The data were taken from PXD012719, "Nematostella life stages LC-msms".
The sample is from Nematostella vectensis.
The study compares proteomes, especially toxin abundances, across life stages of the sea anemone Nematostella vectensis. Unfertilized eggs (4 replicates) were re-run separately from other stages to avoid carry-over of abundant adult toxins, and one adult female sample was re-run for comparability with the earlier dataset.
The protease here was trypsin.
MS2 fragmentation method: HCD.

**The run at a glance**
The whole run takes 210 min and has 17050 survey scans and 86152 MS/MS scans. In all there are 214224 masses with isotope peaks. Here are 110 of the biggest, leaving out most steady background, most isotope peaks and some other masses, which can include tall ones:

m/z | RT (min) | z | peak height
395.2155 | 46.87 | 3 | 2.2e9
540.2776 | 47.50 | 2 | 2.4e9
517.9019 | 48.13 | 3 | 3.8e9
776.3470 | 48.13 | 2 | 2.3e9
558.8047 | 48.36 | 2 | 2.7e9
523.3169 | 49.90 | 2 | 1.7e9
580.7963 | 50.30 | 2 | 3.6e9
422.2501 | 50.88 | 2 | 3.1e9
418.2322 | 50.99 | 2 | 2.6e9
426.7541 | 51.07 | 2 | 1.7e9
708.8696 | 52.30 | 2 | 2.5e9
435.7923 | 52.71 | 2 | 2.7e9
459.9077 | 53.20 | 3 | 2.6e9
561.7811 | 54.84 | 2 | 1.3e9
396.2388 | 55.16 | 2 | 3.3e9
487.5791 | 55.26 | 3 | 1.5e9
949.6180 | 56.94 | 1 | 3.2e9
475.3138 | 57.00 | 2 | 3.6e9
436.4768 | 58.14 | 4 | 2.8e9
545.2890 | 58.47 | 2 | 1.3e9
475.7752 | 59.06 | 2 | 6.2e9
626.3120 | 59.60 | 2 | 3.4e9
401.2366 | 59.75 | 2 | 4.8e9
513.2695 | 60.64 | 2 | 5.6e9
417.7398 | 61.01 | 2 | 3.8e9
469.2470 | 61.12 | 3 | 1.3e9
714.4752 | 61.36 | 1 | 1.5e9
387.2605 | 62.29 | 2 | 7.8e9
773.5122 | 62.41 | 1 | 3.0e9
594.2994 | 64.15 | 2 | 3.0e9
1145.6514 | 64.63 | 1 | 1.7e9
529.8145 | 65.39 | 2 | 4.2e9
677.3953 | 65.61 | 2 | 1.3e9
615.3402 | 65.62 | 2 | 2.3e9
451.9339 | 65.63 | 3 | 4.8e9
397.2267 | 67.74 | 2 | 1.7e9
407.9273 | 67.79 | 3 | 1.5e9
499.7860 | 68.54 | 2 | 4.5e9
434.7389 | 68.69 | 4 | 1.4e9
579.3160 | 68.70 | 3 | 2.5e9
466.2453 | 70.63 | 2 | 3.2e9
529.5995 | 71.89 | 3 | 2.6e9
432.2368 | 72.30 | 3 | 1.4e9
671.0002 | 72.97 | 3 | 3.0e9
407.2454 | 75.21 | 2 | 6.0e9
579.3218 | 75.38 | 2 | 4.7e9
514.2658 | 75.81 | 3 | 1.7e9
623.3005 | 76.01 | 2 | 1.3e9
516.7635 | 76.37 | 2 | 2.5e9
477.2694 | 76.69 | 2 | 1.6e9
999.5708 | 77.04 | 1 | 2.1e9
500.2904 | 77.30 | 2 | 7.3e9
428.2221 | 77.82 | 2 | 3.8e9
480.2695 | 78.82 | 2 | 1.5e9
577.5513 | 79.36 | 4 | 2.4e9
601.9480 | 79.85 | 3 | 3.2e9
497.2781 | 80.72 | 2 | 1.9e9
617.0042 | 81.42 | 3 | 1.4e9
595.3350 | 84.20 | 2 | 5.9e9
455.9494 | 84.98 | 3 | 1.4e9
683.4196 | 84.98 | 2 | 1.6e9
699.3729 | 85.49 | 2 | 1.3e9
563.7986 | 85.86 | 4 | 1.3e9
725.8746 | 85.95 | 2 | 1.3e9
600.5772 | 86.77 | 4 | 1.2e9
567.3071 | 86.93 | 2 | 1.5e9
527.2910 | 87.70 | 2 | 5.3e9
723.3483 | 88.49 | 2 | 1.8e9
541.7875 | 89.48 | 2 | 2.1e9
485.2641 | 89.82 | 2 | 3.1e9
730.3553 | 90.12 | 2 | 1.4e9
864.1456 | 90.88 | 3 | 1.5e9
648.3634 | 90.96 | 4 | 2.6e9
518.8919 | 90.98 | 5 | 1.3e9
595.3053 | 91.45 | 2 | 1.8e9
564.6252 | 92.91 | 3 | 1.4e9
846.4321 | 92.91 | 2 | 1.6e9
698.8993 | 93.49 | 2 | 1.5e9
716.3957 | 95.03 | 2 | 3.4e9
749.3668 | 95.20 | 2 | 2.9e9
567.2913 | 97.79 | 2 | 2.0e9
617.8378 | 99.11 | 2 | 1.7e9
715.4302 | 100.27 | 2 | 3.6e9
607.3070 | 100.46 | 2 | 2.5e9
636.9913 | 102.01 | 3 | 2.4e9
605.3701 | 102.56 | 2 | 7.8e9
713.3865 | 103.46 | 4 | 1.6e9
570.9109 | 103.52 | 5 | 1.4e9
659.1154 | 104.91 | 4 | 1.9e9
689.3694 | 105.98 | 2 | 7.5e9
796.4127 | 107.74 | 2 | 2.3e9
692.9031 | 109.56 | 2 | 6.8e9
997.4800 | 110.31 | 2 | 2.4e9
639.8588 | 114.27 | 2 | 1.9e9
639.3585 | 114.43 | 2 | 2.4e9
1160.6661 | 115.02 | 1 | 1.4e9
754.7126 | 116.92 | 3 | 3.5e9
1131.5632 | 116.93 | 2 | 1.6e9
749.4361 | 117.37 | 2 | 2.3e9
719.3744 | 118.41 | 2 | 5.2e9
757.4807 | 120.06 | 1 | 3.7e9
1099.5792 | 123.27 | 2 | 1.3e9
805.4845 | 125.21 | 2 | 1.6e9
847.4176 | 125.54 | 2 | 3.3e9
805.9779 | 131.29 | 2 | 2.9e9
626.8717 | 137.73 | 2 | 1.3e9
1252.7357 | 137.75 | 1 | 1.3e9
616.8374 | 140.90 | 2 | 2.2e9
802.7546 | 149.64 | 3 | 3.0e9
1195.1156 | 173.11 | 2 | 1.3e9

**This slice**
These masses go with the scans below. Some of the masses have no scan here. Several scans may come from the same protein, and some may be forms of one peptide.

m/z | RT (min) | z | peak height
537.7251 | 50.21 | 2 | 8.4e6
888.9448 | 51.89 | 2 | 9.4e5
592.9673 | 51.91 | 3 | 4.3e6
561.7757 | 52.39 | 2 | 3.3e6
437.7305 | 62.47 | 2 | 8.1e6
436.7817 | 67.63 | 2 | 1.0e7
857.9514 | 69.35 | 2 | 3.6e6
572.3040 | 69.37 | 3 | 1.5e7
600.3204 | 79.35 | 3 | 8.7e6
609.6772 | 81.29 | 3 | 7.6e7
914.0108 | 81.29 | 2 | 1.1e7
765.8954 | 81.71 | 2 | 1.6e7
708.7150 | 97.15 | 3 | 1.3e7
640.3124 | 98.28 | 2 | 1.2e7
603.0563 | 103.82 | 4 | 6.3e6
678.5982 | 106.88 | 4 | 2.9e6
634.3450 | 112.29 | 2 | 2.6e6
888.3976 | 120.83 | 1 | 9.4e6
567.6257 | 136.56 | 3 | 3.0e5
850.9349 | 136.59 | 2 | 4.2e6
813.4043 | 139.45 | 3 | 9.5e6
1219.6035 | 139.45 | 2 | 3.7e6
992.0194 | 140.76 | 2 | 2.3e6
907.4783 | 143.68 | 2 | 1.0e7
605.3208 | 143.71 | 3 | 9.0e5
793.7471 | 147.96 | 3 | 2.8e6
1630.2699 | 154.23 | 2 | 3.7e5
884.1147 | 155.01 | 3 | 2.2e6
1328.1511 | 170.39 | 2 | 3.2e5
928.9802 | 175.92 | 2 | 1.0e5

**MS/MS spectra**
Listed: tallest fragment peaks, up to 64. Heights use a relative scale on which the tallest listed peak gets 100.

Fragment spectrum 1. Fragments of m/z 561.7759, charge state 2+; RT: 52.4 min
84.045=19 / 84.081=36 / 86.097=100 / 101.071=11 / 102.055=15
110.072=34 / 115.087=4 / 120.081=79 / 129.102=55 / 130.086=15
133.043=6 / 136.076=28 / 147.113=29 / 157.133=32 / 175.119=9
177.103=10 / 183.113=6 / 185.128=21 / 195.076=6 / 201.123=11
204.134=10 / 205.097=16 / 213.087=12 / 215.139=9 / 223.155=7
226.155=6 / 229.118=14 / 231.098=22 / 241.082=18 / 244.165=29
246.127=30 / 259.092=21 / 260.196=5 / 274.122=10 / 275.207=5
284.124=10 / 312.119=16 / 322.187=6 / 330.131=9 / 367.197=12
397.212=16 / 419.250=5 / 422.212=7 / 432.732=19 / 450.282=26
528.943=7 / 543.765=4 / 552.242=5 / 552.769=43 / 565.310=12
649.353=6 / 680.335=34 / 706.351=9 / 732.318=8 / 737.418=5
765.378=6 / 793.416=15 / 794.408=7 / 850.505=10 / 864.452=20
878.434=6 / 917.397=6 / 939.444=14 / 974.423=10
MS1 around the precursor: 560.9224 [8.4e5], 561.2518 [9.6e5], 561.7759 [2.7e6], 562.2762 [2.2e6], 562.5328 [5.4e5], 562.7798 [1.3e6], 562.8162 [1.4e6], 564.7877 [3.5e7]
Identified fragments:
y1 +K: 147.113
y3 +FR: 450.282
y4 +D: 565.310
y5 +D: 680.335
y6 +L: 793.416
y6^2: 397.212
y7 +A: 864.452
y7^2: 432.732
b2 +EE: 259.092
b3 +A: 330.131
y1-H2O: 129.102
y1-NH3: 130.086
b2-H2O: 241.082
b3-H2O: 312.119
a1: 102.055
a2: 231.098
p-H2O^2: 552.769
AL-CO internal: 157.133
AL internal: 185.128
LD-CO internal: 201.123
LD internal: 229.118
immonium E-H2O: 84.045
immonium K-NH3: 84.081
immonium L/I: 86.097
immonium F: 120.081
Peptide candidates:
- EEALDDFRK - 0.99

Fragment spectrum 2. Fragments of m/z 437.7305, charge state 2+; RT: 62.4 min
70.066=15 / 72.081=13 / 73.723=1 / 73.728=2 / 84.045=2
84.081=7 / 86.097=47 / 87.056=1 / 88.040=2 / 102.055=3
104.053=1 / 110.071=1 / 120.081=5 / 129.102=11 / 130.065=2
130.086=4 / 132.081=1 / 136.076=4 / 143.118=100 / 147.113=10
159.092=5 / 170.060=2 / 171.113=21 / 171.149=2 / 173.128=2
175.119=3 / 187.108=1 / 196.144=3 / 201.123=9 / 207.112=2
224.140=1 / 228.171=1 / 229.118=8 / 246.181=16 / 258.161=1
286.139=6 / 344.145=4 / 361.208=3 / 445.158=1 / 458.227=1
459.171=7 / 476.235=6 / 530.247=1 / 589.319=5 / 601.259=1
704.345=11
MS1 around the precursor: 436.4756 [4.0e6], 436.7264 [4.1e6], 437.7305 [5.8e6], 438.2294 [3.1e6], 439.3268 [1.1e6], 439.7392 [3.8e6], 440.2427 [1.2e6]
Identified fragments:
y1 +K: 147.113
y2 +V: 246.181
y3 +D: 361.208
y4 +D: 476.235
y5 +I: 589.319
y6 +D: 704.345
b2 +GL: 171.113
b3 +D: 286.139
y1-H2O: 129.102
y1-NH3: 130.086
y2-H2O: 228.171
y4-H2O: 458.227
a2: 143.118
LD-CO internal: 201.123
LD internal: 229.118
DID internal: 344.145
DIDD internal: 459.171
immonium V: 72.081
immonium K-NH3: 84.081
immonium L/I: 86.097
immonium D: 88.040
Peptide candidates:
- GLDIDDVK - 0.99

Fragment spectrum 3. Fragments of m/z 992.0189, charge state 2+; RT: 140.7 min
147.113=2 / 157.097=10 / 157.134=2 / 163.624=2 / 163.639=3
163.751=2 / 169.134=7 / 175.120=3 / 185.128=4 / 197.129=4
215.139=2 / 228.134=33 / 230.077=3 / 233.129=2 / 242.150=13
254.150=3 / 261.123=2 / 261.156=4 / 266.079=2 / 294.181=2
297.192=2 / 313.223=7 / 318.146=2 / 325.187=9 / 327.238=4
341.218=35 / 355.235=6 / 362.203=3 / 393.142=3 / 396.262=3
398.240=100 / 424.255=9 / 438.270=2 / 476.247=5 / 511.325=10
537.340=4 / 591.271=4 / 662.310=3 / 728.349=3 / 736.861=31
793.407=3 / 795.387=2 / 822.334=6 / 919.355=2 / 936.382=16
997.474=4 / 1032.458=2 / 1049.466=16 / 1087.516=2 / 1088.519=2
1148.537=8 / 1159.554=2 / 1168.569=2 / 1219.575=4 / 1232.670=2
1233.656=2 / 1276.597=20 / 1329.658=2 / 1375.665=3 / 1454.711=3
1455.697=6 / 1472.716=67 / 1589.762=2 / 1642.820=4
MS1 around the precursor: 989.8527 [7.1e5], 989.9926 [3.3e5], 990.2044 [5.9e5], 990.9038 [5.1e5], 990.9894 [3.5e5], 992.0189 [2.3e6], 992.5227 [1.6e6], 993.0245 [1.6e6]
Identified fragments:
y1 +K: 147.113
y3 +GG: 261.156
y4 +T: 362.203
y5 +N: 476.247
y6 +D: 591.271
y7 +A: 662.310
y8 +C[+57.0215]: 822.334
y9 +N: 936.382
y10 +I: 1049.466
y11 +V: 1148.537
y12 +A: 1219.575
y13 +G: 1276.597
y14 +V: 1375.665
y15 +P: 1472.716
y15^2: 736.861
y16^2 +L: 793.407
y17 +G: 1642.820
b1 +[+43.0058]-I: 157.097
b2 +A: 228.134
b3 +L: 341.218
b4 +G: 398.240
b5 +L: 511.325
y9-NH3: 919.355
y15-H2O: 1454.711
y15-NH3: 1455.697
y15-NH3^2: 728.349
a3: 313.223
AL-CO internal: 157.134
PV-CO internal: 169.134
AL internal: 185.128
PV internal: 197.129
DN internal: 230.077
ALG internal: 242.150
PVG internal: 254.150
PVGA internal: 325.187
ALGL internal: 355.235
PVGAV internal: 424.255
PVGAVI internal: 537.340
Peptide candidates:
- [+43.0058]-IALGLPVGAVINC[+57.0215]ADNTGGK - 0.90

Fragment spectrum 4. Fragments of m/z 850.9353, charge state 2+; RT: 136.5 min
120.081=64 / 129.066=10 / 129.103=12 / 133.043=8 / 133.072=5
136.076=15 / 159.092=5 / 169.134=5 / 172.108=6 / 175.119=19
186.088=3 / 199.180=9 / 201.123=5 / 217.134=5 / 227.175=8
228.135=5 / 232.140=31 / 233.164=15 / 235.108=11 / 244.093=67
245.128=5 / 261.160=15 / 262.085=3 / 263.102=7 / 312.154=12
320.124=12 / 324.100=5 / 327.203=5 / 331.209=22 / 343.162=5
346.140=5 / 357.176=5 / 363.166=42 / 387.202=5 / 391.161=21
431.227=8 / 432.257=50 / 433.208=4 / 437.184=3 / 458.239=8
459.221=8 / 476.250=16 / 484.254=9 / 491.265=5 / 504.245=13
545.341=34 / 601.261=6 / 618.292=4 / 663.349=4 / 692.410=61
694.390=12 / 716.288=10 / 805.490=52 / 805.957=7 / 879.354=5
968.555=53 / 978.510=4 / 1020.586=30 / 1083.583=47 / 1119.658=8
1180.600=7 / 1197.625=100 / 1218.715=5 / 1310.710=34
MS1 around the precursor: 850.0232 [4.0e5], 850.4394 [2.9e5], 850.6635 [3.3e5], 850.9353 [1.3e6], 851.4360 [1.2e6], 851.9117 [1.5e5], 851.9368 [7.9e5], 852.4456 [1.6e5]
Identified fragments:
y1 +R: 175.119
y2 +G: 232.140
y3 +V: 331.209
y4 +T: 432.257
y5 +L: 545.341
y6 +F: 692.410
y7 +L: 805.490
y8 +Y: 968.555
y9 +D: 1083.583
y10 +N: 1197.625
y11 +L: 1310.710
b2 +AG: 129.066
b3 +D: 244.093
b4 +F: 391.161
b5 +L: 504.245
b6 +N: 618.292
y10-NH3: 1180.600
b6-NH3: 601.261
b7-NH3: 716.288
b8-NH3: 879.354
a4: 363.166
a5: 476.250
TV internal: 201.123
LN internal: 228.135
FL-CO internal: 233.164
DF-CO internal: 235.108
FL internal: 261.160
DF internal: 263.102
GDF internal: 320.124
LND internal: 343.162
GDFL internal: 433.208
immonium F: 120.081
immonium Y: 136.076
Peptide candidates:
- AGDFLNDYLFLTVGR - 0.99

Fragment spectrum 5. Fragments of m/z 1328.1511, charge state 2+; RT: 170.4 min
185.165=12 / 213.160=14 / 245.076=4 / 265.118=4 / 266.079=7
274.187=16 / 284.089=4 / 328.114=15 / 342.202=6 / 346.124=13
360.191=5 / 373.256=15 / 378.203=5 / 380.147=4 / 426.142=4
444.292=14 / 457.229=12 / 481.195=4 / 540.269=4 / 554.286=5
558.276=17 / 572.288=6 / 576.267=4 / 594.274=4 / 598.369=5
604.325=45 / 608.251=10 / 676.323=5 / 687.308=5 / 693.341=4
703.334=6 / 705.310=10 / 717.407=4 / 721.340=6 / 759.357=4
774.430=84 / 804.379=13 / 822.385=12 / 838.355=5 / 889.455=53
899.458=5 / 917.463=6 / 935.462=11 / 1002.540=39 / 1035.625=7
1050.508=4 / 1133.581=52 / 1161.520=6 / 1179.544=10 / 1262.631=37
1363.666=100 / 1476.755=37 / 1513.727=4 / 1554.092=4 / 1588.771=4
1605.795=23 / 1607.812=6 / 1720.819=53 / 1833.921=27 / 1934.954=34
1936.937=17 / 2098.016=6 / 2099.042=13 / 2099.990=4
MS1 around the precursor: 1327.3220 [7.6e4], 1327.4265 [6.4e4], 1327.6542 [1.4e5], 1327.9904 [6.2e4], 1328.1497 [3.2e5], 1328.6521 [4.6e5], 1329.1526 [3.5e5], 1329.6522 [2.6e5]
Identified fragments:
y2 +VR: 274.187
y3 +V: 373.256
y4 +A: 444.292
y5 +C[+57.0215]: 604.325
y6 +L: 717.407
y7 +G: 774.430
y8 +D: 889.455
y9 +L: 1002.540
y10 +M: 1133.581
y11 +E: 1262.631
y12 +T: 1363.666
y13 +I: 1476.755
y14 +E: 1605.795
y15 +D: 1720.819
y16 +L: 1833.921
y16^2: 917.463
y17 +T: 1934.954
y18 +Y: 2098.016
b2 +LV: 213.160
b3 +E: 342.202
b4 +D: 457.229
b5 +T: 558.276
b6 +Y: 721.340
b7 +T: 822.385
b9 +LD: 1050.508
b10 +E: 1179.544
y14-NH3: 1588.771
b5-H2O: 540.269
b6-H2O: 703.334
b7-H2O: 804.379
a2: 185.165
a6: 693.341
ED internal: 245.076
TY internal: 265.118
EDT-H2O internal: 328.114
EDT internal: 346.124
YTL-H2O internal: 360.191
YTL internal: 378.203
DTY internal: 380.147
DTYT internal: 481.195
Peptide candidates:
- LVEDTYTLDEITEMLDGLC[+57.0215]AVVR - 0.99

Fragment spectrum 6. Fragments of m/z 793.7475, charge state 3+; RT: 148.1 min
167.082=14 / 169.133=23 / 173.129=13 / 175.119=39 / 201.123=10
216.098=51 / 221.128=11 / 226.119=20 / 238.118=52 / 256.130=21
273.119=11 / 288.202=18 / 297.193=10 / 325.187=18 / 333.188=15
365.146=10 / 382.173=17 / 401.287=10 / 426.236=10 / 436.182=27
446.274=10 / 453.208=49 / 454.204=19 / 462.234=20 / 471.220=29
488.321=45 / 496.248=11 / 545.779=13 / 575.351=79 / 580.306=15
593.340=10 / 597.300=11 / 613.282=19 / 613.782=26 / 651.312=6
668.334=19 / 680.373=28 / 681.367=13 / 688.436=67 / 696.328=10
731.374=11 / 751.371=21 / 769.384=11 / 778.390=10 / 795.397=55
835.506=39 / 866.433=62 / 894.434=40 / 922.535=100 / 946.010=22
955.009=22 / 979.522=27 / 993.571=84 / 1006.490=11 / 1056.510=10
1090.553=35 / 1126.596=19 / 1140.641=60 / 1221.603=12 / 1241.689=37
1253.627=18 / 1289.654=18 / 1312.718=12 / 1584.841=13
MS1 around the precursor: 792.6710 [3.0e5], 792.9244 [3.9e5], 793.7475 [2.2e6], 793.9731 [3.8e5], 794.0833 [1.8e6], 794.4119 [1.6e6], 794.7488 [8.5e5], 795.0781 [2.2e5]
Identified fragments:
y1 +R: 175.119
y3 +SA: 333.188
y4 +L: 446.274
y5 +F: 593.340
y6 +S: 680.373
y7 +D: 795.397
y8 +A: 866.433
y9 +I: 979.522
y10 +F: 1126.596
y11 +Y: 1289.654
b7: 894.434
b9 +PV: 1090.553
b10 +Y: 1253.627
QPV internal: 325.187
PITQYQ internal: 731.374
Peptide candidates:
- YPITQYQPVYFIADSFLSAR - 0.90

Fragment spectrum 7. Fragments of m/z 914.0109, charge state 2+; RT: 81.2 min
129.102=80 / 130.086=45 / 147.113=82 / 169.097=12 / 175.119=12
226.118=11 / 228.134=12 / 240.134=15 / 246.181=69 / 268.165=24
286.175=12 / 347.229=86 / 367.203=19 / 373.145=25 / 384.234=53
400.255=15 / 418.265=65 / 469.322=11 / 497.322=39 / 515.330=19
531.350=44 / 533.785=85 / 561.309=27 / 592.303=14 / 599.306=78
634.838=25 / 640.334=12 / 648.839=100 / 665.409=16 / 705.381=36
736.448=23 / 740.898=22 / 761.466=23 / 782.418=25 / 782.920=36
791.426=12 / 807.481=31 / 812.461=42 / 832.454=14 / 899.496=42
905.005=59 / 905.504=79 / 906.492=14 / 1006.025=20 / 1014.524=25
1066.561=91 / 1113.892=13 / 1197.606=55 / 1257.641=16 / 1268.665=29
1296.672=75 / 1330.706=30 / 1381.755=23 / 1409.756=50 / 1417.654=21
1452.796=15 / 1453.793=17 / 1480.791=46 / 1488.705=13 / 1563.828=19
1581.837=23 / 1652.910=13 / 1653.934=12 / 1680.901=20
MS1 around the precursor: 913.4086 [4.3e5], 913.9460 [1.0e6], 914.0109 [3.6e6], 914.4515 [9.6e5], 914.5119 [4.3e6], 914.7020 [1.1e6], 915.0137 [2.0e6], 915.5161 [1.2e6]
Identified fragments:
y1 +K: 147.113
y2 +V: 246.181
y3 +T: 347.229
y4 +A: 418.265
y5 +L: 531.350
y7 +MV: 761.466
y14: 1330.706
b2 +LN: 228.134
b3 +R: 384.234
b4 +L: 497.322
b6 +PA: 665.409
b7 +A: 736.448
b8 +A: 807.481
b11 +SGD: 1066.561
b11^2: 533.785
b12 +M: 1197.606
b12^2: 599.306
b13 +V: 1296.672
b13^2: 648.839
b14 +L: 1409.756
b14^2: 705.381
b15 +A: 1480.791
b15^2: 740.898
b16 +T: 1581.837
b16^2: 791.426
b17 +V: 1680.901
y1-H2O: 129.102
y1-NH3: 130.086
y4-H2O: 400.255
b16-H2O: 1563.828
b16-H2O^2: 782.418
a4: 469.322
a14: 1381.755
a15: 1452.796
a17: 1652.910
p-H2O^2: 905.005
p-NH3^2: 905.504
PA internal: 169.097
PAA internal: 240.134
LAT-H2O internal: 268.165
LAT internal: 286.175
b16-H2O^2+i: 782.920
a15+i: 1453.793
Peptide candidates:
- LNRLPAAASGDMVLATVK - 0.99

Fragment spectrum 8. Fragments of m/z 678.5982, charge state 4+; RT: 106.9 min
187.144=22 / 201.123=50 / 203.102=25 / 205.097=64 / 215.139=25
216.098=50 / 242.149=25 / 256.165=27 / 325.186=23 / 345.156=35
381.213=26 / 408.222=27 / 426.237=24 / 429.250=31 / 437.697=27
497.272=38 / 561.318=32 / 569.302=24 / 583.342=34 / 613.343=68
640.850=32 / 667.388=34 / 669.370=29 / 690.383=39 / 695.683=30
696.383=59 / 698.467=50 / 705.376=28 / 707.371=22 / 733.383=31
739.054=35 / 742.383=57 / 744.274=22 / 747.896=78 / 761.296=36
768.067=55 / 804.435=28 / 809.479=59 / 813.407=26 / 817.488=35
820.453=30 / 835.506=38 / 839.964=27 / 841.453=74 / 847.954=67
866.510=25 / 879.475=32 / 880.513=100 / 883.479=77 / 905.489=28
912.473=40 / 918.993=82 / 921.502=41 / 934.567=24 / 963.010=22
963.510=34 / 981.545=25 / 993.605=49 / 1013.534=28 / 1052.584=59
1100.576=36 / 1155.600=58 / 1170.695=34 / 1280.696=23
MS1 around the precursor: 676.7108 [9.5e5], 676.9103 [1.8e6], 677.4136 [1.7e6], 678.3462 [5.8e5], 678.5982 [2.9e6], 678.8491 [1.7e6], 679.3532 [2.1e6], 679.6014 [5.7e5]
Identified fragments:
y5: 667.388
y7 +AK: 866.510
y8 +D: 981.545
y9 +A: 1052.584
y10^2 +I: 583.342
y11 +D: 1280.696
y11^2: 640.850
y12^2 +V: 690.383
y13^2 +D: 747.896
y14^2 +L: 804.435
y15^2 +S: 847.954
y16^2 +A: 883.479
y17^2 +A: 918.993
b2 +SQ: 216.098
b7: 761.296
b7-NH3: 744.274
IAA internal: 256.165
Peptide candidates:
- SQENTSNIAASLDVDIADAKHEILR at M+1 - 0.98

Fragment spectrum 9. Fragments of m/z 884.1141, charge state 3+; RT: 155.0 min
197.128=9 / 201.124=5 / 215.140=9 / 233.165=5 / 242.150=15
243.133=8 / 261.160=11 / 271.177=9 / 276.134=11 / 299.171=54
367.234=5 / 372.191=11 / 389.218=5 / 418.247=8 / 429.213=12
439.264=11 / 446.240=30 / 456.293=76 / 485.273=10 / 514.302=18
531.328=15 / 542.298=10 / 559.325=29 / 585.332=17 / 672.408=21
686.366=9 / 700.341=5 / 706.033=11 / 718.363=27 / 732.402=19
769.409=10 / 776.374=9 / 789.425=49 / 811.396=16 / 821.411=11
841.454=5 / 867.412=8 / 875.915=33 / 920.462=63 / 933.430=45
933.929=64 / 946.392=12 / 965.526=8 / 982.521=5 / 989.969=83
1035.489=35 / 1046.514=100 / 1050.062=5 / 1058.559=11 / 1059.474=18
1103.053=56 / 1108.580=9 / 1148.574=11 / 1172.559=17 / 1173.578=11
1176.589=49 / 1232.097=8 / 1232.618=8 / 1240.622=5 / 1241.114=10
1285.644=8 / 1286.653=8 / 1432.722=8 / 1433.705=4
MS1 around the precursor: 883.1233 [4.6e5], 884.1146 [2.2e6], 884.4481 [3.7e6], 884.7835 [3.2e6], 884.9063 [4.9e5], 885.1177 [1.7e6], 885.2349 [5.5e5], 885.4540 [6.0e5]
Identified fragments:
y4: 456.293
y5 +E: 585.332
y6 +F: 732.402
y7 +G: 789.425
y8 +M: 920.462
y9 +D: 1035.489
y10 +L: 1148.574
y12^2 +RM: 718.363
y14^2 +AD: 811.396
y15^2 +E: 875.915
y16^2 +D: 933.430
y17^2 +L: 989.969
y18^2 +I: 1046.514
y19^2 +L: 1103.053
y20^2 +F: 1176.589
y21^2 +Q: 1240.622
b3 +GLQ: 299.171
b4 +F: 446.240
b5 +L: 559.325
b6 +I: 672.408
b12^2: 686.366
y4-NH3: 439.264
y21-NH3^2: 1232.097
b4-NH3: 429.213
b5-NH3: 542.298
a3: 271.177
a4: 418.247
a5: 531.328
FL-CO internal: 233.165
LQ internal: 242.150
FL internal: 261.160
QF internal: 276.134
LQF internal: 389.218
y16^2+i: 933.929
y21^2+i: 1241.114
Peptide candidates:
- GLQFLILDEADRMLDMGFEPAIR - 0.99

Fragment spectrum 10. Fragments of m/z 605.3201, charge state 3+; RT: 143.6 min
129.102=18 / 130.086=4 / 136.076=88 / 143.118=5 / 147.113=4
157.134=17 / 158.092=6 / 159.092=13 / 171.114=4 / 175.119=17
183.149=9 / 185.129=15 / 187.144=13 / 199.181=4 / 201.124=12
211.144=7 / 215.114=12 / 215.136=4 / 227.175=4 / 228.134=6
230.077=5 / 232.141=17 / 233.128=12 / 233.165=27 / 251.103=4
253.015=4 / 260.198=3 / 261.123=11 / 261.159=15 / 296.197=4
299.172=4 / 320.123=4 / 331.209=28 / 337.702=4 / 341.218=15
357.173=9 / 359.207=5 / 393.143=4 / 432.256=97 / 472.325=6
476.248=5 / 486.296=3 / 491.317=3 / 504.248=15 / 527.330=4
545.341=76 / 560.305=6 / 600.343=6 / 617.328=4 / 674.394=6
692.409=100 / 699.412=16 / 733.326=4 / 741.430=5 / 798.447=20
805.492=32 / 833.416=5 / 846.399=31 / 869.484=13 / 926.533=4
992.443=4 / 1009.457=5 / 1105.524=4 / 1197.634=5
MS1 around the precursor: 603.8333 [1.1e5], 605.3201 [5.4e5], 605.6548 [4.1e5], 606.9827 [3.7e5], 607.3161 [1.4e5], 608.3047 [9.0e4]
Compared with scan 4, this peptide measures about 113.08 Da heavier. Shared peaks include scan 4's y1, y2, y3, y4, y5, y6, y7 and y10. Shifted by that mass: that scan's b3 to 357.173 (b4 here), b4 to 504.248 (b5 here), b5 to 617.328 (b6 here).
Identified fragments:
y1 +R: 175.119
y2 +G: 232.141
y3 +V: 331.209
y4 +T: 432.256
y5 +L: 545.341
y6 +F: 692.409
y7 +L: 805.492
y10 +NDY: 1197.634
b2 +LA: 185.129
b4 +GD: 357.173
b5 +F: 504.248
b6 +L: 617.328
b8 +ND: 846.399
b9 +Y: 1009.457
y1-NH3: 158.092
y2-NH3: 215.114
y5-H2O: 527.330
y6-H2O: 674.394
y6-H2O^2: 337.702
b9-NH3: 992.443
b10-NH3: 1105.524
a2: 157.134
a5: 476.248
TV internal: 201.124
LN internal: 228.134
ND internal: 230.077
FL-CO internal: 233.165
FL internal: 261.159
GDF internal: 320.123
NDY internal: 393.143
immonium Y: 136.076
Peptide candidates:
- LAGDFLNDYLFLTVGR - 0.99

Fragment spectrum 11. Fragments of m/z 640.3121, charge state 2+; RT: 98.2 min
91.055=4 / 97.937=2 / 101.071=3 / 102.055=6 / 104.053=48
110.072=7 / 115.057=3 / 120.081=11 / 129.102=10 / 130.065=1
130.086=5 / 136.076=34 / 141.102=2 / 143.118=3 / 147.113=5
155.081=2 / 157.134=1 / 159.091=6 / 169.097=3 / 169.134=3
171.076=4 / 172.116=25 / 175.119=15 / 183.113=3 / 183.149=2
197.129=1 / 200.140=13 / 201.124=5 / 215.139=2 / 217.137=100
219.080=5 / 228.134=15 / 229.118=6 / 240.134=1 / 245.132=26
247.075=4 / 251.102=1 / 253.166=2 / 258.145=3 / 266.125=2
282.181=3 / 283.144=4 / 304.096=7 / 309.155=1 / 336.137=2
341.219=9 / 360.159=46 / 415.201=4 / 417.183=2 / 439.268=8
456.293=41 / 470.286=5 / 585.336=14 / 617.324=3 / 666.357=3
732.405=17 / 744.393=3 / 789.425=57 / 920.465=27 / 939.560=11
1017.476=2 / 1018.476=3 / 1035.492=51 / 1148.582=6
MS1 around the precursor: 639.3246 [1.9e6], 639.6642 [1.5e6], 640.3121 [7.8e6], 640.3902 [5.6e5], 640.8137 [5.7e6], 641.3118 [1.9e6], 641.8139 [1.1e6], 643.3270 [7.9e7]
Relative to scan 9, this peptide measures about 1370.71 Da lighter. Recurring here: that scan's y4, y5, y6, y7, y8, y9 and y10.
Identified fragments:
y1 +R: 175.119
y4 +PAI: 456.293
y5 +E: 585.336
y6 +F: 732.405
y7 +G: 789.425
y8 +M: 920.465
y9 +D: 1035.492
y10 +L: 1148.582
b2 +ML: 245.132
b3 +D: 360.159
y4-NH3: 439.268
y9-H2O: 1017.476
a2: 217.137
PA-CO internal: 141.102
PA internal: 169.097
LD-CO internal: 201.124
DM-CO internal: 219.080
LD internal: 229.118
DM internal: 247.075
PAI internal: 282.181
DMG internal: 304.096
MGF internal: 336.137
LDMG internal: 417.183
immonium E: 102.055
immonium M: 104.053
immonium F: 120.081
y9-H2O+i: 1018.476
Peptide candidates:
- MLDMGFEPAIR - 0.99

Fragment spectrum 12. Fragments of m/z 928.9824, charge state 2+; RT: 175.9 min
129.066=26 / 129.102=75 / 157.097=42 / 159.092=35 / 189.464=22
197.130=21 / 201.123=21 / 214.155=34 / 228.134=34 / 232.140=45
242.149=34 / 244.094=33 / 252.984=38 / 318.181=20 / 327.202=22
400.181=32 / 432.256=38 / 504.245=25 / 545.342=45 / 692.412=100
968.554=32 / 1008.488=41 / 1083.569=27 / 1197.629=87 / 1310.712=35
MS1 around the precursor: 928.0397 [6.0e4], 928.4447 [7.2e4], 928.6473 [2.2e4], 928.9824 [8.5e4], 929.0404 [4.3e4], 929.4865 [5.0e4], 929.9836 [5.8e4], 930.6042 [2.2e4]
Compared with scan 10, this peptide measures about 43.01 Da heavier. Shared peaks include that scan's y2, y4, y5, y6 and y10. Moved by the same mass: that scan's b2 to 228.134, b4 to 400.181.
Identified fragments:
y2 +GR: 232.140
y4 +TV: 432.256
y5 +L: 545.342
y6 +F: 692.412
y8 +YL: 968.554
y9 +D: 1083.569
y10 +N: 1197.629
y11 +L: 1310.712
b1 +[+43.0058]-L: 157.097
b2 +A: 228.134
b4 +GD: 400.181
a1: 129.102
AG internal: 129.066
TV internal: 201.123
AGD internal: 244.094
Peptide candidates:
- [+43.0058]-LAGDFLNDYLFLTVGR - 0.85

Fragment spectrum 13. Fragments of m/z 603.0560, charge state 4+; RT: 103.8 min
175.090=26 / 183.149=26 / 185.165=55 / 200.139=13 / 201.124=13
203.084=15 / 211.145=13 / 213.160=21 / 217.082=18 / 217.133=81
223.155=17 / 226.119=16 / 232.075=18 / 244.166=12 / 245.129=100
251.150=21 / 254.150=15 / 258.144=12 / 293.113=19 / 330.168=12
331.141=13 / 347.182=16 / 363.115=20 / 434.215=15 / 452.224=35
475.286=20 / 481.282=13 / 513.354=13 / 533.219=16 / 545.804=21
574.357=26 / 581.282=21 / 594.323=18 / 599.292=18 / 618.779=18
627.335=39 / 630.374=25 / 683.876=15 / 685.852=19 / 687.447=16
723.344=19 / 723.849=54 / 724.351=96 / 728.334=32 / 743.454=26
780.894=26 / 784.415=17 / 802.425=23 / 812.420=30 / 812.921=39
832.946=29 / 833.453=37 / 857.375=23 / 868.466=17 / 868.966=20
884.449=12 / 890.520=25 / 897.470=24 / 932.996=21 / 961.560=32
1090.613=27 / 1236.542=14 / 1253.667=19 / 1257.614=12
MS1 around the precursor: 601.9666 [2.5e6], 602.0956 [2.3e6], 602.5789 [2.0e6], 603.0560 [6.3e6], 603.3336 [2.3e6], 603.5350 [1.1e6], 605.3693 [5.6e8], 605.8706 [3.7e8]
Identified fragments:
y5: 630.374
y6 +L: 743.454
y7 +F: 890.520
y8 +A: 961.560
y8^2: 481.282
y9 +E: 1090.613
y9^2: 545.804
y10 +Y: 1253.667
y10^2: 627.335
y11^2 +L: 683.876
b2 +HI: 251.150
b4 +NS: 452.224
b5 +F: 599.292
b6 +E: 728.334
b7 +E: 857.375
b3-H2O: 347.182
b4-H2O: 434.215
b5-H2O: 581.282
a2: 223.155
Peptide candidates:
- HINSFEEANLYEAFLNNVRK at M+1 - 0.98

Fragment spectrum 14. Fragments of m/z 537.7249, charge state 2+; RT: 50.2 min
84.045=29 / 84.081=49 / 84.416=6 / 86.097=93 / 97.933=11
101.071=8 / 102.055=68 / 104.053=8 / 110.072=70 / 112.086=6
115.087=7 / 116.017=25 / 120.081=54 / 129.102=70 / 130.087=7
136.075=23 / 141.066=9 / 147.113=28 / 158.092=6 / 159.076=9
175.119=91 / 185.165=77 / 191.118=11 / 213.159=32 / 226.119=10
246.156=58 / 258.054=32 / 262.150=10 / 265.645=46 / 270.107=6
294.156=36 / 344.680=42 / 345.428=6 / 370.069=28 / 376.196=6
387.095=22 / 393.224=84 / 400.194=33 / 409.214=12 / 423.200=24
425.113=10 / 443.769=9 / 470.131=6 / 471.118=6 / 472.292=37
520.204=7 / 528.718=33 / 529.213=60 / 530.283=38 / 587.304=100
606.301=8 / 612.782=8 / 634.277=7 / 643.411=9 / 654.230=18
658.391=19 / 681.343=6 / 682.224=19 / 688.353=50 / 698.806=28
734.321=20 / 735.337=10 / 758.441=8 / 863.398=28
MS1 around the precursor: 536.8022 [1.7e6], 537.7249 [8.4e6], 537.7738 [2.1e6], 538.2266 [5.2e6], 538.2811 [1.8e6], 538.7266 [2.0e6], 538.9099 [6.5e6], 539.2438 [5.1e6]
Identified fragments:
y1 +R: 175.119
y2 +A: 246.156
y3 +F: 393.224
y4 +H: 530.283
y4^2: 265.645
y5 +G: 587.304
y5^2: 294.156
y6 +T: 688.353
y6^2: 344.680
b2 +C[+57.0215]N[-17.0265]: 258.054
b3 +E: 387.095
b6 +TGH: 682.224
y1-NH3: 158.092
y3-NH3: 376.196
y7-H2O^2: 400.194
b3-NH3: 370.069
b4-H2O: 470.131
b4-NH3: 471.118
a6: 654.230
p-H2O^2: 528.718
p-NH3^2: 529.213
TG-H2O internal: 141.066
TG internal: 159.076
immonium E-H2O: 84.045
immonium E: 102.055
immonium H: 110.072
immonium R-NH3: 112.086
immonium F: 120.081
Peptide candidates:
- C[+57.0215]N[-17.0265]ETGHFAR - 0.75

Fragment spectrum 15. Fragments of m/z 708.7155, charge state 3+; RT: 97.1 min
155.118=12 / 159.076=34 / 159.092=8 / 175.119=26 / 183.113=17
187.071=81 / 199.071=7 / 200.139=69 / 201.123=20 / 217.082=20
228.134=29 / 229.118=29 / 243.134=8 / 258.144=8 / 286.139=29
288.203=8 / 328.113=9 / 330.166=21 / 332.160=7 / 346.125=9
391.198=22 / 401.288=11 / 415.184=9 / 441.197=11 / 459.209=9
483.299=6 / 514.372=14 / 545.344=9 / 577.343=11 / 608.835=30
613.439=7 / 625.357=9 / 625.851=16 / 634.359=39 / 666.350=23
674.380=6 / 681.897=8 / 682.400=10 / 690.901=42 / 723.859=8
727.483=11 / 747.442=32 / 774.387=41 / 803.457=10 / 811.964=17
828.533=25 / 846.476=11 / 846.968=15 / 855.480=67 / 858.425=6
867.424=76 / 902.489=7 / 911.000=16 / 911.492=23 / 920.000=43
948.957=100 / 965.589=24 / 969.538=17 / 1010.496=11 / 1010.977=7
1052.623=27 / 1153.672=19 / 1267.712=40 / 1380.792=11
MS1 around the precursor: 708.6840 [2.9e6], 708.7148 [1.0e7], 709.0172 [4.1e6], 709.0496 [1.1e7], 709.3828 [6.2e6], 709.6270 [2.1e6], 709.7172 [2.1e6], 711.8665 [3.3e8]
Identified fragments:
y1 +R: 175.119
y2 +L: 288.203
y3 +L: 401.288
y4 +L: 514.372
y5 +V: 613.439
y6 +N: 727.483
y7 +T: 828.533
y8 +H: 965.589
y8^2: 483.299
y9 +S: 1052.623
y10 +T: 1153.672
y10^2: 577.343
y11 +N: 1267.712
y11^2: 634.359
y12 +I: 1380.792
y12^2: 690.901
y13^2 +L: 747.442
y14^2 +E: 811.964
y15^2 +S: 855.480
y16^2 +E: 920.000
y17^2 +V: 969.538
b2 +GE: 187.071
b3 +V: 286.139
b4 +E: 415.184
y11-H2O^2: 625.357
y11-NH3^2: 625.851
y12-H2O^2: 681.897
y14-NH3^2: 803.457
y15-H2O^2: 846.476
y15-NH3^2: 846.968
y16-H2O^2: 911.000
y16-NH3^2: 911.492
a2: 159.076
a3: 258.144
ES-H2O internal: 199.071
IN-CO internal: 200.139
EV-CO internal: 201.123
ES internal: 217.082
IN internal: 228.134
EV internal: 229.118
EL internal: 243.134
ESE-H2O internal: 328.113
SEL internal: 330.166
ESE internal: 346.125
ESEL internal: 459.209
y12-H2O^2+i: 682.400
Peptide candidates:
- GEVESELINTSHTNVLLLR - 0.99

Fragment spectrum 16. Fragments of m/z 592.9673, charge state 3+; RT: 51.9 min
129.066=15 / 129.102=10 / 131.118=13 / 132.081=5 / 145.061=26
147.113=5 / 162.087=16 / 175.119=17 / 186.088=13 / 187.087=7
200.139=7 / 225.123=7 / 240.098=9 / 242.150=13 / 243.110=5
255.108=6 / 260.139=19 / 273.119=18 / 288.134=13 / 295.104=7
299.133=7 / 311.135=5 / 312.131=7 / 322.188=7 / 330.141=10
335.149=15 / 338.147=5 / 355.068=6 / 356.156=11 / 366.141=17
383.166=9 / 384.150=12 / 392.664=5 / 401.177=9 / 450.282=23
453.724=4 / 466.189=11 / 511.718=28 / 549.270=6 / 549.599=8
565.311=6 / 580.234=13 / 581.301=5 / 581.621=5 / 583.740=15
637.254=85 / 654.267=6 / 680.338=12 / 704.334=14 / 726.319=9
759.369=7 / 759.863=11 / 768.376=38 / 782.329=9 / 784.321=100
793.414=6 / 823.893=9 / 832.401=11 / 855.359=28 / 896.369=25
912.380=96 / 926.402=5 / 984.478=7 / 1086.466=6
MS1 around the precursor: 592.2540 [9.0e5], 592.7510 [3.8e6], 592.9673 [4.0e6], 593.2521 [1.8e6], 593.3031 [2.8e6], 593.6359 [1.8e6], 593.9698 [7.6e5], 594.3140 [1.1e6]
Relative to scan 1, the neutral mass is about 654.34 Da heavier. Recurring here: scan 1's y1, y3, y4, y5 and y6. Moved by the same mass: that scan's b3 to 984.478 (b8 here).
Identified fragments:
y1 +K: 147.113
y3 +FR: 450.282
y4 +D: 565.311
y5 +D: 680.338
y6 +L: 793.414
y11^2: 704.334
y12^2 +Q: 768.376
y13^2 +Q: 832.401
b2 +LQ: 242.150
b8: 984.478
y1-H2O: 129.102
y12-H2O^2: 759.369
y12-NH3^2: 759.863
y13-NH3^2: 823.893
b2-NH3: 225.123
Peptide candidates:
- LQQEREEALDDFRK - 0.99

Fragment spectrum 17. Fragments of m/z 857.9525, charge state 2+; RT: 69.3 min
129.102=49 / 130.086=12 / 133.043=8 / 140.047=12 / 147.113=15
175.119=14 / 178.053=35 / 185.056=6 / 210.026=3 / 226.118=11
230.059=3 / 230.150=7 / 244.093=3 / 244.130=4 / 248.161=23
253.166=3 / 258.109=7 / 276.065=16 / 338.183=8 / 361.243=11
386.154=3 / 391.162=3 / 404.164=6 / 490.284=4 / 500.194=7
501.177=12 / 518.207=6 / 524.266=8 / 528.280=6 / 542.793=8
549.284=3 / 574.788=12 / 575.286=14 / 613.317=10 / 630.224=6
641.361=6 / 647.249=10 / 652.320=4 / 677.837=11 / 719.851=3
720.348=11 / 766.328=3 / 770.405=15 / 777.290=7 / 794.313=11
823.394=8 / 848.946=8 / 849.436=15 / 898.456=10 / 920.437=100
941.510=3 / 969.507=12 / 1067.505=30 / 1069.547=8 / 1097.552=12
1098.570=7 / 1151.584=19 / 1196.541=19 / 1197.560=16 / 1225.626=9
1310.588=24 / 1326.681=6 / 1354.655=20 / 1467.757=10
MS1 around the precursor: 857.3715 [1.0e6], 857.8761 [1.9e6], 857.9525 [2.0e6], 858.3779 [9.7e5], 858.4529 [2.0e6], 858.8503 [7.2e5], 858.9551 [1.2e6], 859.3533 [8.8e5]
Identified fragments:
y1 +K: 147.113
y2 +T: 248.161
y3 +L: 361.243
y4 +E: 490.284
b4: 528.280
b5 +L: 641.361
b6 +E: 770.405
b7 +Q: 898.456
b8 +A: 969.507
b9 +Q: 1097.552
b9^2: 549.284
b10 +Q: 1225.626
b10^2: 613.317
b11 +E: 1354.655
b11^2: 677.837
b12 +L: 1467.757
y1-H2O: 129.102
y1-NH3: 130.086
y2-H2O: 230.150
b2-NH3: 253.166
a8: 941.510
p-H2O^2: 848.946
p-NH3^2: 849.436
Peptide candidates:
- LREELEQAQQELTK - 0.99

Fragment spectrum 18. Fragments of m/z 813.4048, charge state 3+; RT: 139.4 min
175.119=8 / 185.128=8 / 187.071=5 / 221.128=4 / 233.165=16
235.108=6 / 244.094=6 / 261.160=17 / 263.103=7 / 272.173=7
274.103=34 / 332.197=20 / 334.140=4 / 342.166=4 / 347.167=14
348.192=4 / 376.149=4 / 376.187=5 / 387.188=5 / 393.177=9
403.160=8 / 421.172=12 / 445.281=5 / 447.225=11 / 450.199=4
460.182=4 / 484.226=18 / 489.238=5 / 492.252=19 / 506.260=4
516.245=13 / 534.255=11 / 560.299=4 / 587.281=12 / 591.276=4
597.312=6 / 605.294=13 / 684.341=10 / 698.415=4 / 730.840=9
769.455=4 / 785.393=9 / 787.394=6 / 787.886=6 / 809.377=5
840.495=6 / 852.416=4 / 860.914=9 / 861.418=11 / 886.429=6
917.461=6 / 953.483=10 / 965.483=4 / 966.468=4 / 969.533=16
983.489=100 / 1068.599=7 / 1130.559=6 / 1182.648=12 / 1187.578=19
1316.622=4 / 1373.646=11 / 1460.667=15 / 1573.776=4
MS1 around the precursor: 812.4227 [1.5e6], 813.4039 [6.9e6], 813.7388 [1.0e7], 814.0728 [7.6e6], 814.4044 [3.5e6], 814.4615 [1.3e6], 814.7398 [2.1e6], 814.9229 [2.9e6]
Identified fragments:
y1 +R: 175.119
y3 +GD: 347.167
y4 +H: 484.226
y5 +I: 597.312
y6 +S: 684.341
y7 +T: 785.393
y8 +T: 886.429
y9 +P: 983.489
y9^2: 492.252
y10 +F: 1130.559
y11 +G: 1187.578
y12 +E: 1316.622
y13 +G: 1373.646
y14 +S: 1460.667
y14^2: 730.840
y15 +L: 1573.776
y16^2 +F: 860.914
y17^2 +I: 917.461
b3 +SAD: 274.103
b4 +F: 421.172
b5 +L: 534.255
b6 +A: 605.294
y9-H2O: 965.483
y9-NH3: 966.468
b4-H2O: 403.160
b5-H2O: 516.245
b6-H2O: 587.281
a4: 393.177
a5: 506.260
LA internal: 185.128
AD internal: 187.071
FL-CO internal: 233.165
DF-CO internal: 235.108
GEG internal: 244.094
FL internal: 261.160
DF internal: 263.103
FLA internal: 332.197
ADF internal: 334.140
FLS internal: 348.192
DFL internal: 376.187
LSGE internal: 387.188
FLAI internal: 445.281
ADFL internal: 447.225
y16^2+i: 861.418
Peptide candidates:
- SADFLAIFLSGEGFPTTSIHGDR - 0.99

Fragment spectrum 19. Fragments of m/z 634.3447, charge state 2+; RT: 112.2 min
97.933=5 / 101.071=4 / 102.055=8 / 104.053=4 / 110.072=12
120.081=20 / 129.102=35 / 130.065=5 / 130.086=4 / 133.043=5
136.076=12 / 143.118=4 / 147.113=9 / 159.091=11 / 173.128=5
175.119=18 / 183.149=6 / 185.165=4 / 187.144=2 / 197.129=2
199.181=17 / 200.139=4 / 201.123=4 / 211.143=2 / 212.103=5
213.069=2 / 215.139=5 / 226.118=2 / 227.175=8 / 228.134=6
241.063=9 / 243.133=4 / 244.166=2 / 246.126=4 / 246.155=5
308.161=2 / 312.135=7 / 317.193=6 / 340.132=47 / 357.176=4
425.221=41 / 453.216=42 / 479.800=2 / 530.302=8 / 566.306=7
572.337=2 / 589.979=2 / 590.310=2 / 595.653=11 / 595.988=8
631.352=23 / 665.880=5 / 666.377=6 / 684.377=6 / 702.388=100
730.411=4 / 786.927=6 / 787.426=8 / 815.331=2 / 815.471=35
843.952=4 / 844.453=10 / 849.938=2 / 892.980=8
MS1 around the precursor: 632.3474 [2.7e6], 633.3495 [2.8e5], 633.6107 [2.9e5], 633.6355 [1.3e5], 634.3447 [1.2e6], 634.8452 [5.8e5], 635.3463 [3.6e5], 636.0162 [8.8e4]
Identified fragments:
y1 +R: 175.119
y2 +A: 246.155
y3 +A: 317.193
y5 +NV: 530.302
y6 +T: 631.352
y7 +A: 702.388
y8 +I: 815.471
b2 +C[+39.9949]P: 241.063
b3 +V: 340.132
b4 +L: 453.216
y7-H2O: 684.377
a2: 213.069
a3: 312.135
a4: 425.221
PV internal: 197.129
LI-CO internal: 199.181
LI internal: 227.175
Peptide candidates:
- C[+39.9949]PVLIATNVAAR - 0.75

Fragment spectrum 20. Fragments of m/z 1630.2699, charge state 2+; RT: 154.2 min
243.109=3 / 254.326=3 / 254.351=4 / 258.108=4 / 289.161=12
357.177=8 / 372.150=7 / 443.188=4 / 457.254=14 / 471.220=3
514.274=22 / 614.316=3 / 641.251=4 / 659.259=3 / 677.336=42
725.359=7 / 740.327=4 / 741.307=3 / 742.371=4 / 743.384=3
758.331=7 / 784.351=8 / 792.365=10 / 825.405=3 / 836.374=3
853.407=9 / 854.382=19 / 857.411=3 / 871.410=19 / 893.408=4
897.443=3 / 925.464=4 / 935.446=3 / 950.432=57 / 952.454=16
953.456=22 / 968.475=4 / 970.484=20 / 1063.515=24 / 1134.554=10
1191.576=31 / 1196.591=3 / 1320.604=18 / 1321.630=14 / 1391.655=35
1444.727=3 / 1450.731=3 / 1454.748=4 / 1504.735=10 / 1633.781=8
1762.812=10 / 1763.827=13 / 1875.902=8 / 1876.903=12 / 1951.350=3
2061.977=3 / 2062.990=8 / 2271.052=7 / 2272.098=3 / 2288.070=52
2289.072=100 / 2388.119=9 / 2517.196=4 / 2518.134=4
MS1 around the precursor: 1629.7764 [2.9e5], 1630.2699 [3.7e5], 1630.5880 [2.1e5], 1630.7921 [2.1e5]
Identified fragments:
y3 +GGR: 289.161
y5 +PA: 457.254
y6 +G: 514.274
y7 +Y: 677.336
y8 +D: 792.365
y9 +T: 893.408
y10 +G: 950.432
y11 +I: 1063.515
y12 +A: 1134.554
y13 +G: 1191.576
y14 +E: 1320.604
y15 +A: 1391.655
y16 +I: 1504.735
y17 +E: 1633.781
y18 +E: 1762.812
y19 +L: 1875.902
y20 +W: 2061.977
y22 +PE: 2288.070
b6: 614.316
b7 +Q: 742.371
b8 +E: 871.410
b9 +V: 970.484
b11 +PE: 1196.591
y22-NH3: 2271.052
b8-H2O: 853.407
b8-NH3: 854.382
b9-NH3: 953.456
NQ internal: 243.109
QE internal: 258.108
QEV internal: 357.177
NQE internal: 372.150
EANQ internal: 443.188
NQEV internal: 471.220
PEWLEE internal: 784.351
y18+i: 1763.827
y19+i: 1876.903
y20+i: 2062.990
y22+i: 2289.072
Peptide candidates:
- VLSEANQEVPEWLEEIAEGAIGTDYGPAGGR at M+2 - 0.90

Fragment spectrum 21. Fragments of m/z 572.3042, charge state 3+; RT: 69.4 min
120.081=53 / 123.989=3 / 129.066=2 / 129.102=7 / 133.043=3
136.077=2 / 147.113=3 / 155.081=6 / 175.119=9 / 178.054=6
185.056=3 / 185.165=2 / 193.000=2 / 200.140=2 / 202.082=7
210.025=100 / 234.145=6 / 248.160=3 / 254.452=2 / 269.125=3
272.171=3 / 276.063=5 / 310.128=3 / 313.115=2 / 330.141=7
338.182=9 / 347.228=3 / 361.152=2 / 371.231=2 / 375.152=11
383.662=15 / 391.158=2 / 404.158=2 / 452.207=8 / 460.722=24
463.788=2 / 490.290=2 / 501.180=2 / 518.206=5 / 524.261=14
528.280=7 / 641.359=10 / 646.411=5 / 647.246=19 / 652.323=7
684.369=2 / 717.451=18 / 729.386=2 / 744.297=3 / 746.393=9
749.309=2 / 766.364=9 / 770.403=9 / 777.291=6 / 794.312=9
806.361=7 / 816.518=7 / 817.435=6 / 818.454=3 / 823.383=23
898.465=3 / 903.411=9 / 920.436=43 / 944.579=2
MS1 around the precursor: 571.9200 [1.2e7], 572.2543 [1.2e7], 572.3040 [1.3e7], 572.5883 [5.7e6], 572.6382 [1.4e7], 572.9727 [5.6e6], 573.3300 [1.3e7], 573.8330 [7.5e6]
The same neutral mass as scan 17, at another charge and at about the same time. Shared peaks include scan 17's b4, b5, b6, b7, y1, y2 and y4.
Identified fragments:
y1 +K: 147.113
y2 +T: 248.160
y4 +EL: 490.290
y6 +QQ: 746.393
y7 +A: 817.435
b4: 528.280
b5 +L: 641.359
b6 +E: 770.403
b7 +Q: 898.465
y1-H2O: 129.102
y6-NH3: 729.386
Peptide candidates:
- LREELEQAQQELTK - 0.90

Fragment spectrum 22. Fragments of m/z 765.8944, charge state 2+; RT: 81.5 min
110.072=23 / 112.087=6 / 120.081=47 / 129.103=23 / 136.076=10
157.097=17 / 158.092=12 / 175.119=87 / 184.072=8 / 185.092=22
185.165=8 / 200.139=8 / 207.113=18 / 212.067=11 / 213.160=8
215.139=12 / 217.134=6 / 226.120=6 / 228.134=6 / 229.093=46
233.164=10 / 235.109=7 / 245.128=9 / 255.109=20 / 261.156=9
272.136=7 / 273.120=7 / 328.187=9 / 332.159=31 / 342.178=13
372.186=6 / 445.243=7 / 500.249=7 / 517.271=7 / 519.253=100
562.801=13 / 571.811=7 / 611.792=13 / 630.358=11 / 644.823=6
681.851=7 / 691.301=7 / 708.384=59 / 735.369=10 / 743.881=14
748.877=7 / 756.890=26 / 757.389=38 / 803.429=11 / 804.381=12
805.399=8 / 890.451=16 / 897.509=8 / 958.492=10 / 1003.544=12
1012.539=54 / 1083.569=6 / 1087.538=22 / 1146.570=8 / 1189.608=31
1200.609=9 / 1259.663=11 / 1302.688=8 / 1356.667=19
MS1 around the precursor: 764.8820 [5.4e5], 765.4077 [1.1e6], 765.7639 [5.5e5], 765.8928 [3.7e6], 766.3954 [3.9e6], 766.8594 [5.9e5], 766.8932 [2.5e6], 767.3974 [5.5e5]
Identified fragments:
y1 +R: 175.119
y5: 519.253
y7 +GD: 691.301
y8 +L: 804.381
y11 +TQI: 1146.570
y12 +L: 1259.663
y13^2 +R: 708.384
b2 +DR: 272.136
b8: 897.509
b9 +D: 1012.539
b10 +A: 1083.569
b13 +GTD: 1356.667
y1-NH3: 158.092
y2-NH3: 273.120
b2-NH3: 255.109
p-H2O^2: 756.890
p-NH3^2: 757.389
LT internal: 215.139
immonium R-NH3: 112.087
Peptide candidates:
- DRLTQILGDAGTDR - 0.99

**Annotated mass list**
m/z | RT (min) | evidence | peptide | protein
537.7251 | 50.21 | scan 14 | C[+57.0215]N[-17.0265]ETGHFAR (uncertain) | RNA helicase (A7T8H9), if the peptide is right
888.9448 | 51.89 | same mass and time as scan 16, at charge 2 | LQQEREEALDDFRK | RNA helicase (A7T8H9)
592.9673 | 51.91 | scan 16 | LQQEREEALDDFRK | RNA helicase (A7T8H9)
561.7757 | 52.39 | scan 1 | EEALDDFRK | RNA helicase (A7T8H9)
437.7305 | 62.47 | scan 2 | GLDIDDVK | RNA helicase (A7T8H9)
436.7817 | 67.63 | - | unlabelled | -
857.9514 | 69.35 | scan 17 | LREELEQAQQELTK | Leucine zipper transcription factor-like protein 1 (A7RRK9)
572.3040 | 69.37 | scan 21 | LREELEQAQQELTK | Leucine zipper transcription factor-like protein 1 (A7RRK9)
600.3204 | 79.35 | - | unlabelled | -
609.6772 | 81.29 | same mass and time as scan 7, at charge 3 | LNRLPAAASGDMVLATVK | Large ribosomal subunit protein uL14 (A7RUW3)
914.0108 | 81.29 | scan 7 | LNRLPAAASGDMVLATVK | Large ribosomal subunit protein uL14 (A7RUW3)
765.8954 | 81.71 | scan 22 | DRLTQILGDAGTDR | a variant or close relative of RNA helicase (A7T8H9)
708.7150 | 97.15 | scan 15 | GEVESELINTSHTNVLLLR | Leucine zipper transcription factor-like protein 1 (A7RRK9)
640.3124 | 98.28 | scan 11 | MLDMGFEPAIR | RNA helicase (A7T8H9)
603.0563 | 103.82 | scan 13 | HINSFEEANLYEAFLNNVRK at M+1 | RNA helicase (A7T8H9)
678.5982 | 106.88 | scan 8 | SQENTSNIAASLDVDIADAKHEILR at M+1 | Leucine zipper transcription factor-like protein 1 (A7RRK9)
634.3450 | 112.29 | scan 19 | C[+39.9949]PVLIATNVAAR (uncertain) | RNA helicase (A7T8H9), if the peptide is right
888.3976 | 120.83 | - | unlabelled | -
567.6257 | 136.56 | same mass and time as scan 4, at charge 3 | AGDFLNDYLFLTVGR | RNA helicase (A7T8H9)
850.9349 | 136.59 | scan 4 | AGDFLNDYLFLTVGR | RNA helicase (A7T8H9)
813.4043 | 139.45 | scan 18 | SADFLAIFLSGEGFPTTSIHGDR | RNA helicase (A7T8H9)
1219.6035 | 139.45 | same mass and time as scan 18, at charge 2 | SADFLAIFLSGEGFPTTSIHGDR | RNA helicase (A7T8H9)
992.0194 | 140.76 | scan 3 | [+43.0058]-IALGLPVGAVINC[+57.0215]ADNTGGK | Large ribosomal subunit protein uL14 (A7RUW3)
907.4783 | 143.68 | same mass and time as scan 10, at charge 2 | LAGDFLNDYLFLTVGR | RNA helicase (A7T8H9)
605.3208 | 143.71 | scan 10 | LAGDFLNDYLFLTVGR | RNA helicase (A7T8H9)
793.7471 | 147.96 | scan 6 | YPITQYQPVYFIADSFLSAR | phenylalanine 4-monooxygenase (A7SX22)
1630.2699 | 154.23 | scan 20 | VLSEANQEVPEWLEEIAEGAIGTDYGPAGGR at M+2 | RNA helicase (A7T8H9)
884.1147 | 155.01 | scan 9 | GLQFLILDEADRMLDMGFEPAIR | RNA helicase (A7T8H9)
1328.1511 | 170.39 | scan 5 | LVEDTYTLDEITEMLDGLC[+57.0215]AVVR | Leucine zipper transcription factor-like protein 1 (A7RRK9)
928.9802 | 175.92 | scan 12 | [+43.0058]-LAGDFLNDYLFLTVGR | RNA helicase (A7T8H9)

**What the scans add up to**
- Scans 1, 2, 4, 9, 10, 11, 12, 13, 16, 18, 20 and 22: 11 peptides of RNA helicase (NEMVEDRAFT_v1g782, A7T8H9) or of its close relatives. Scans 14 and 19 may belong here too.
- Scans 3 and 7: 2 peptides of Large ribosomal subunit protein uL14 (NEMVEDRAFT_v1g94285, A7RUW3). These scans cover residues 12-31 and 45-62 of its 136 residues.
- Scans 5, 8, 15, 17 and 21: 4 peptides of Leucine zipper transcription factor-like protein 1 (NEMVEDRAFT_v1g91032, A7RRK9). These scans cover residues 42-83 and 228-266 of its 297 residues.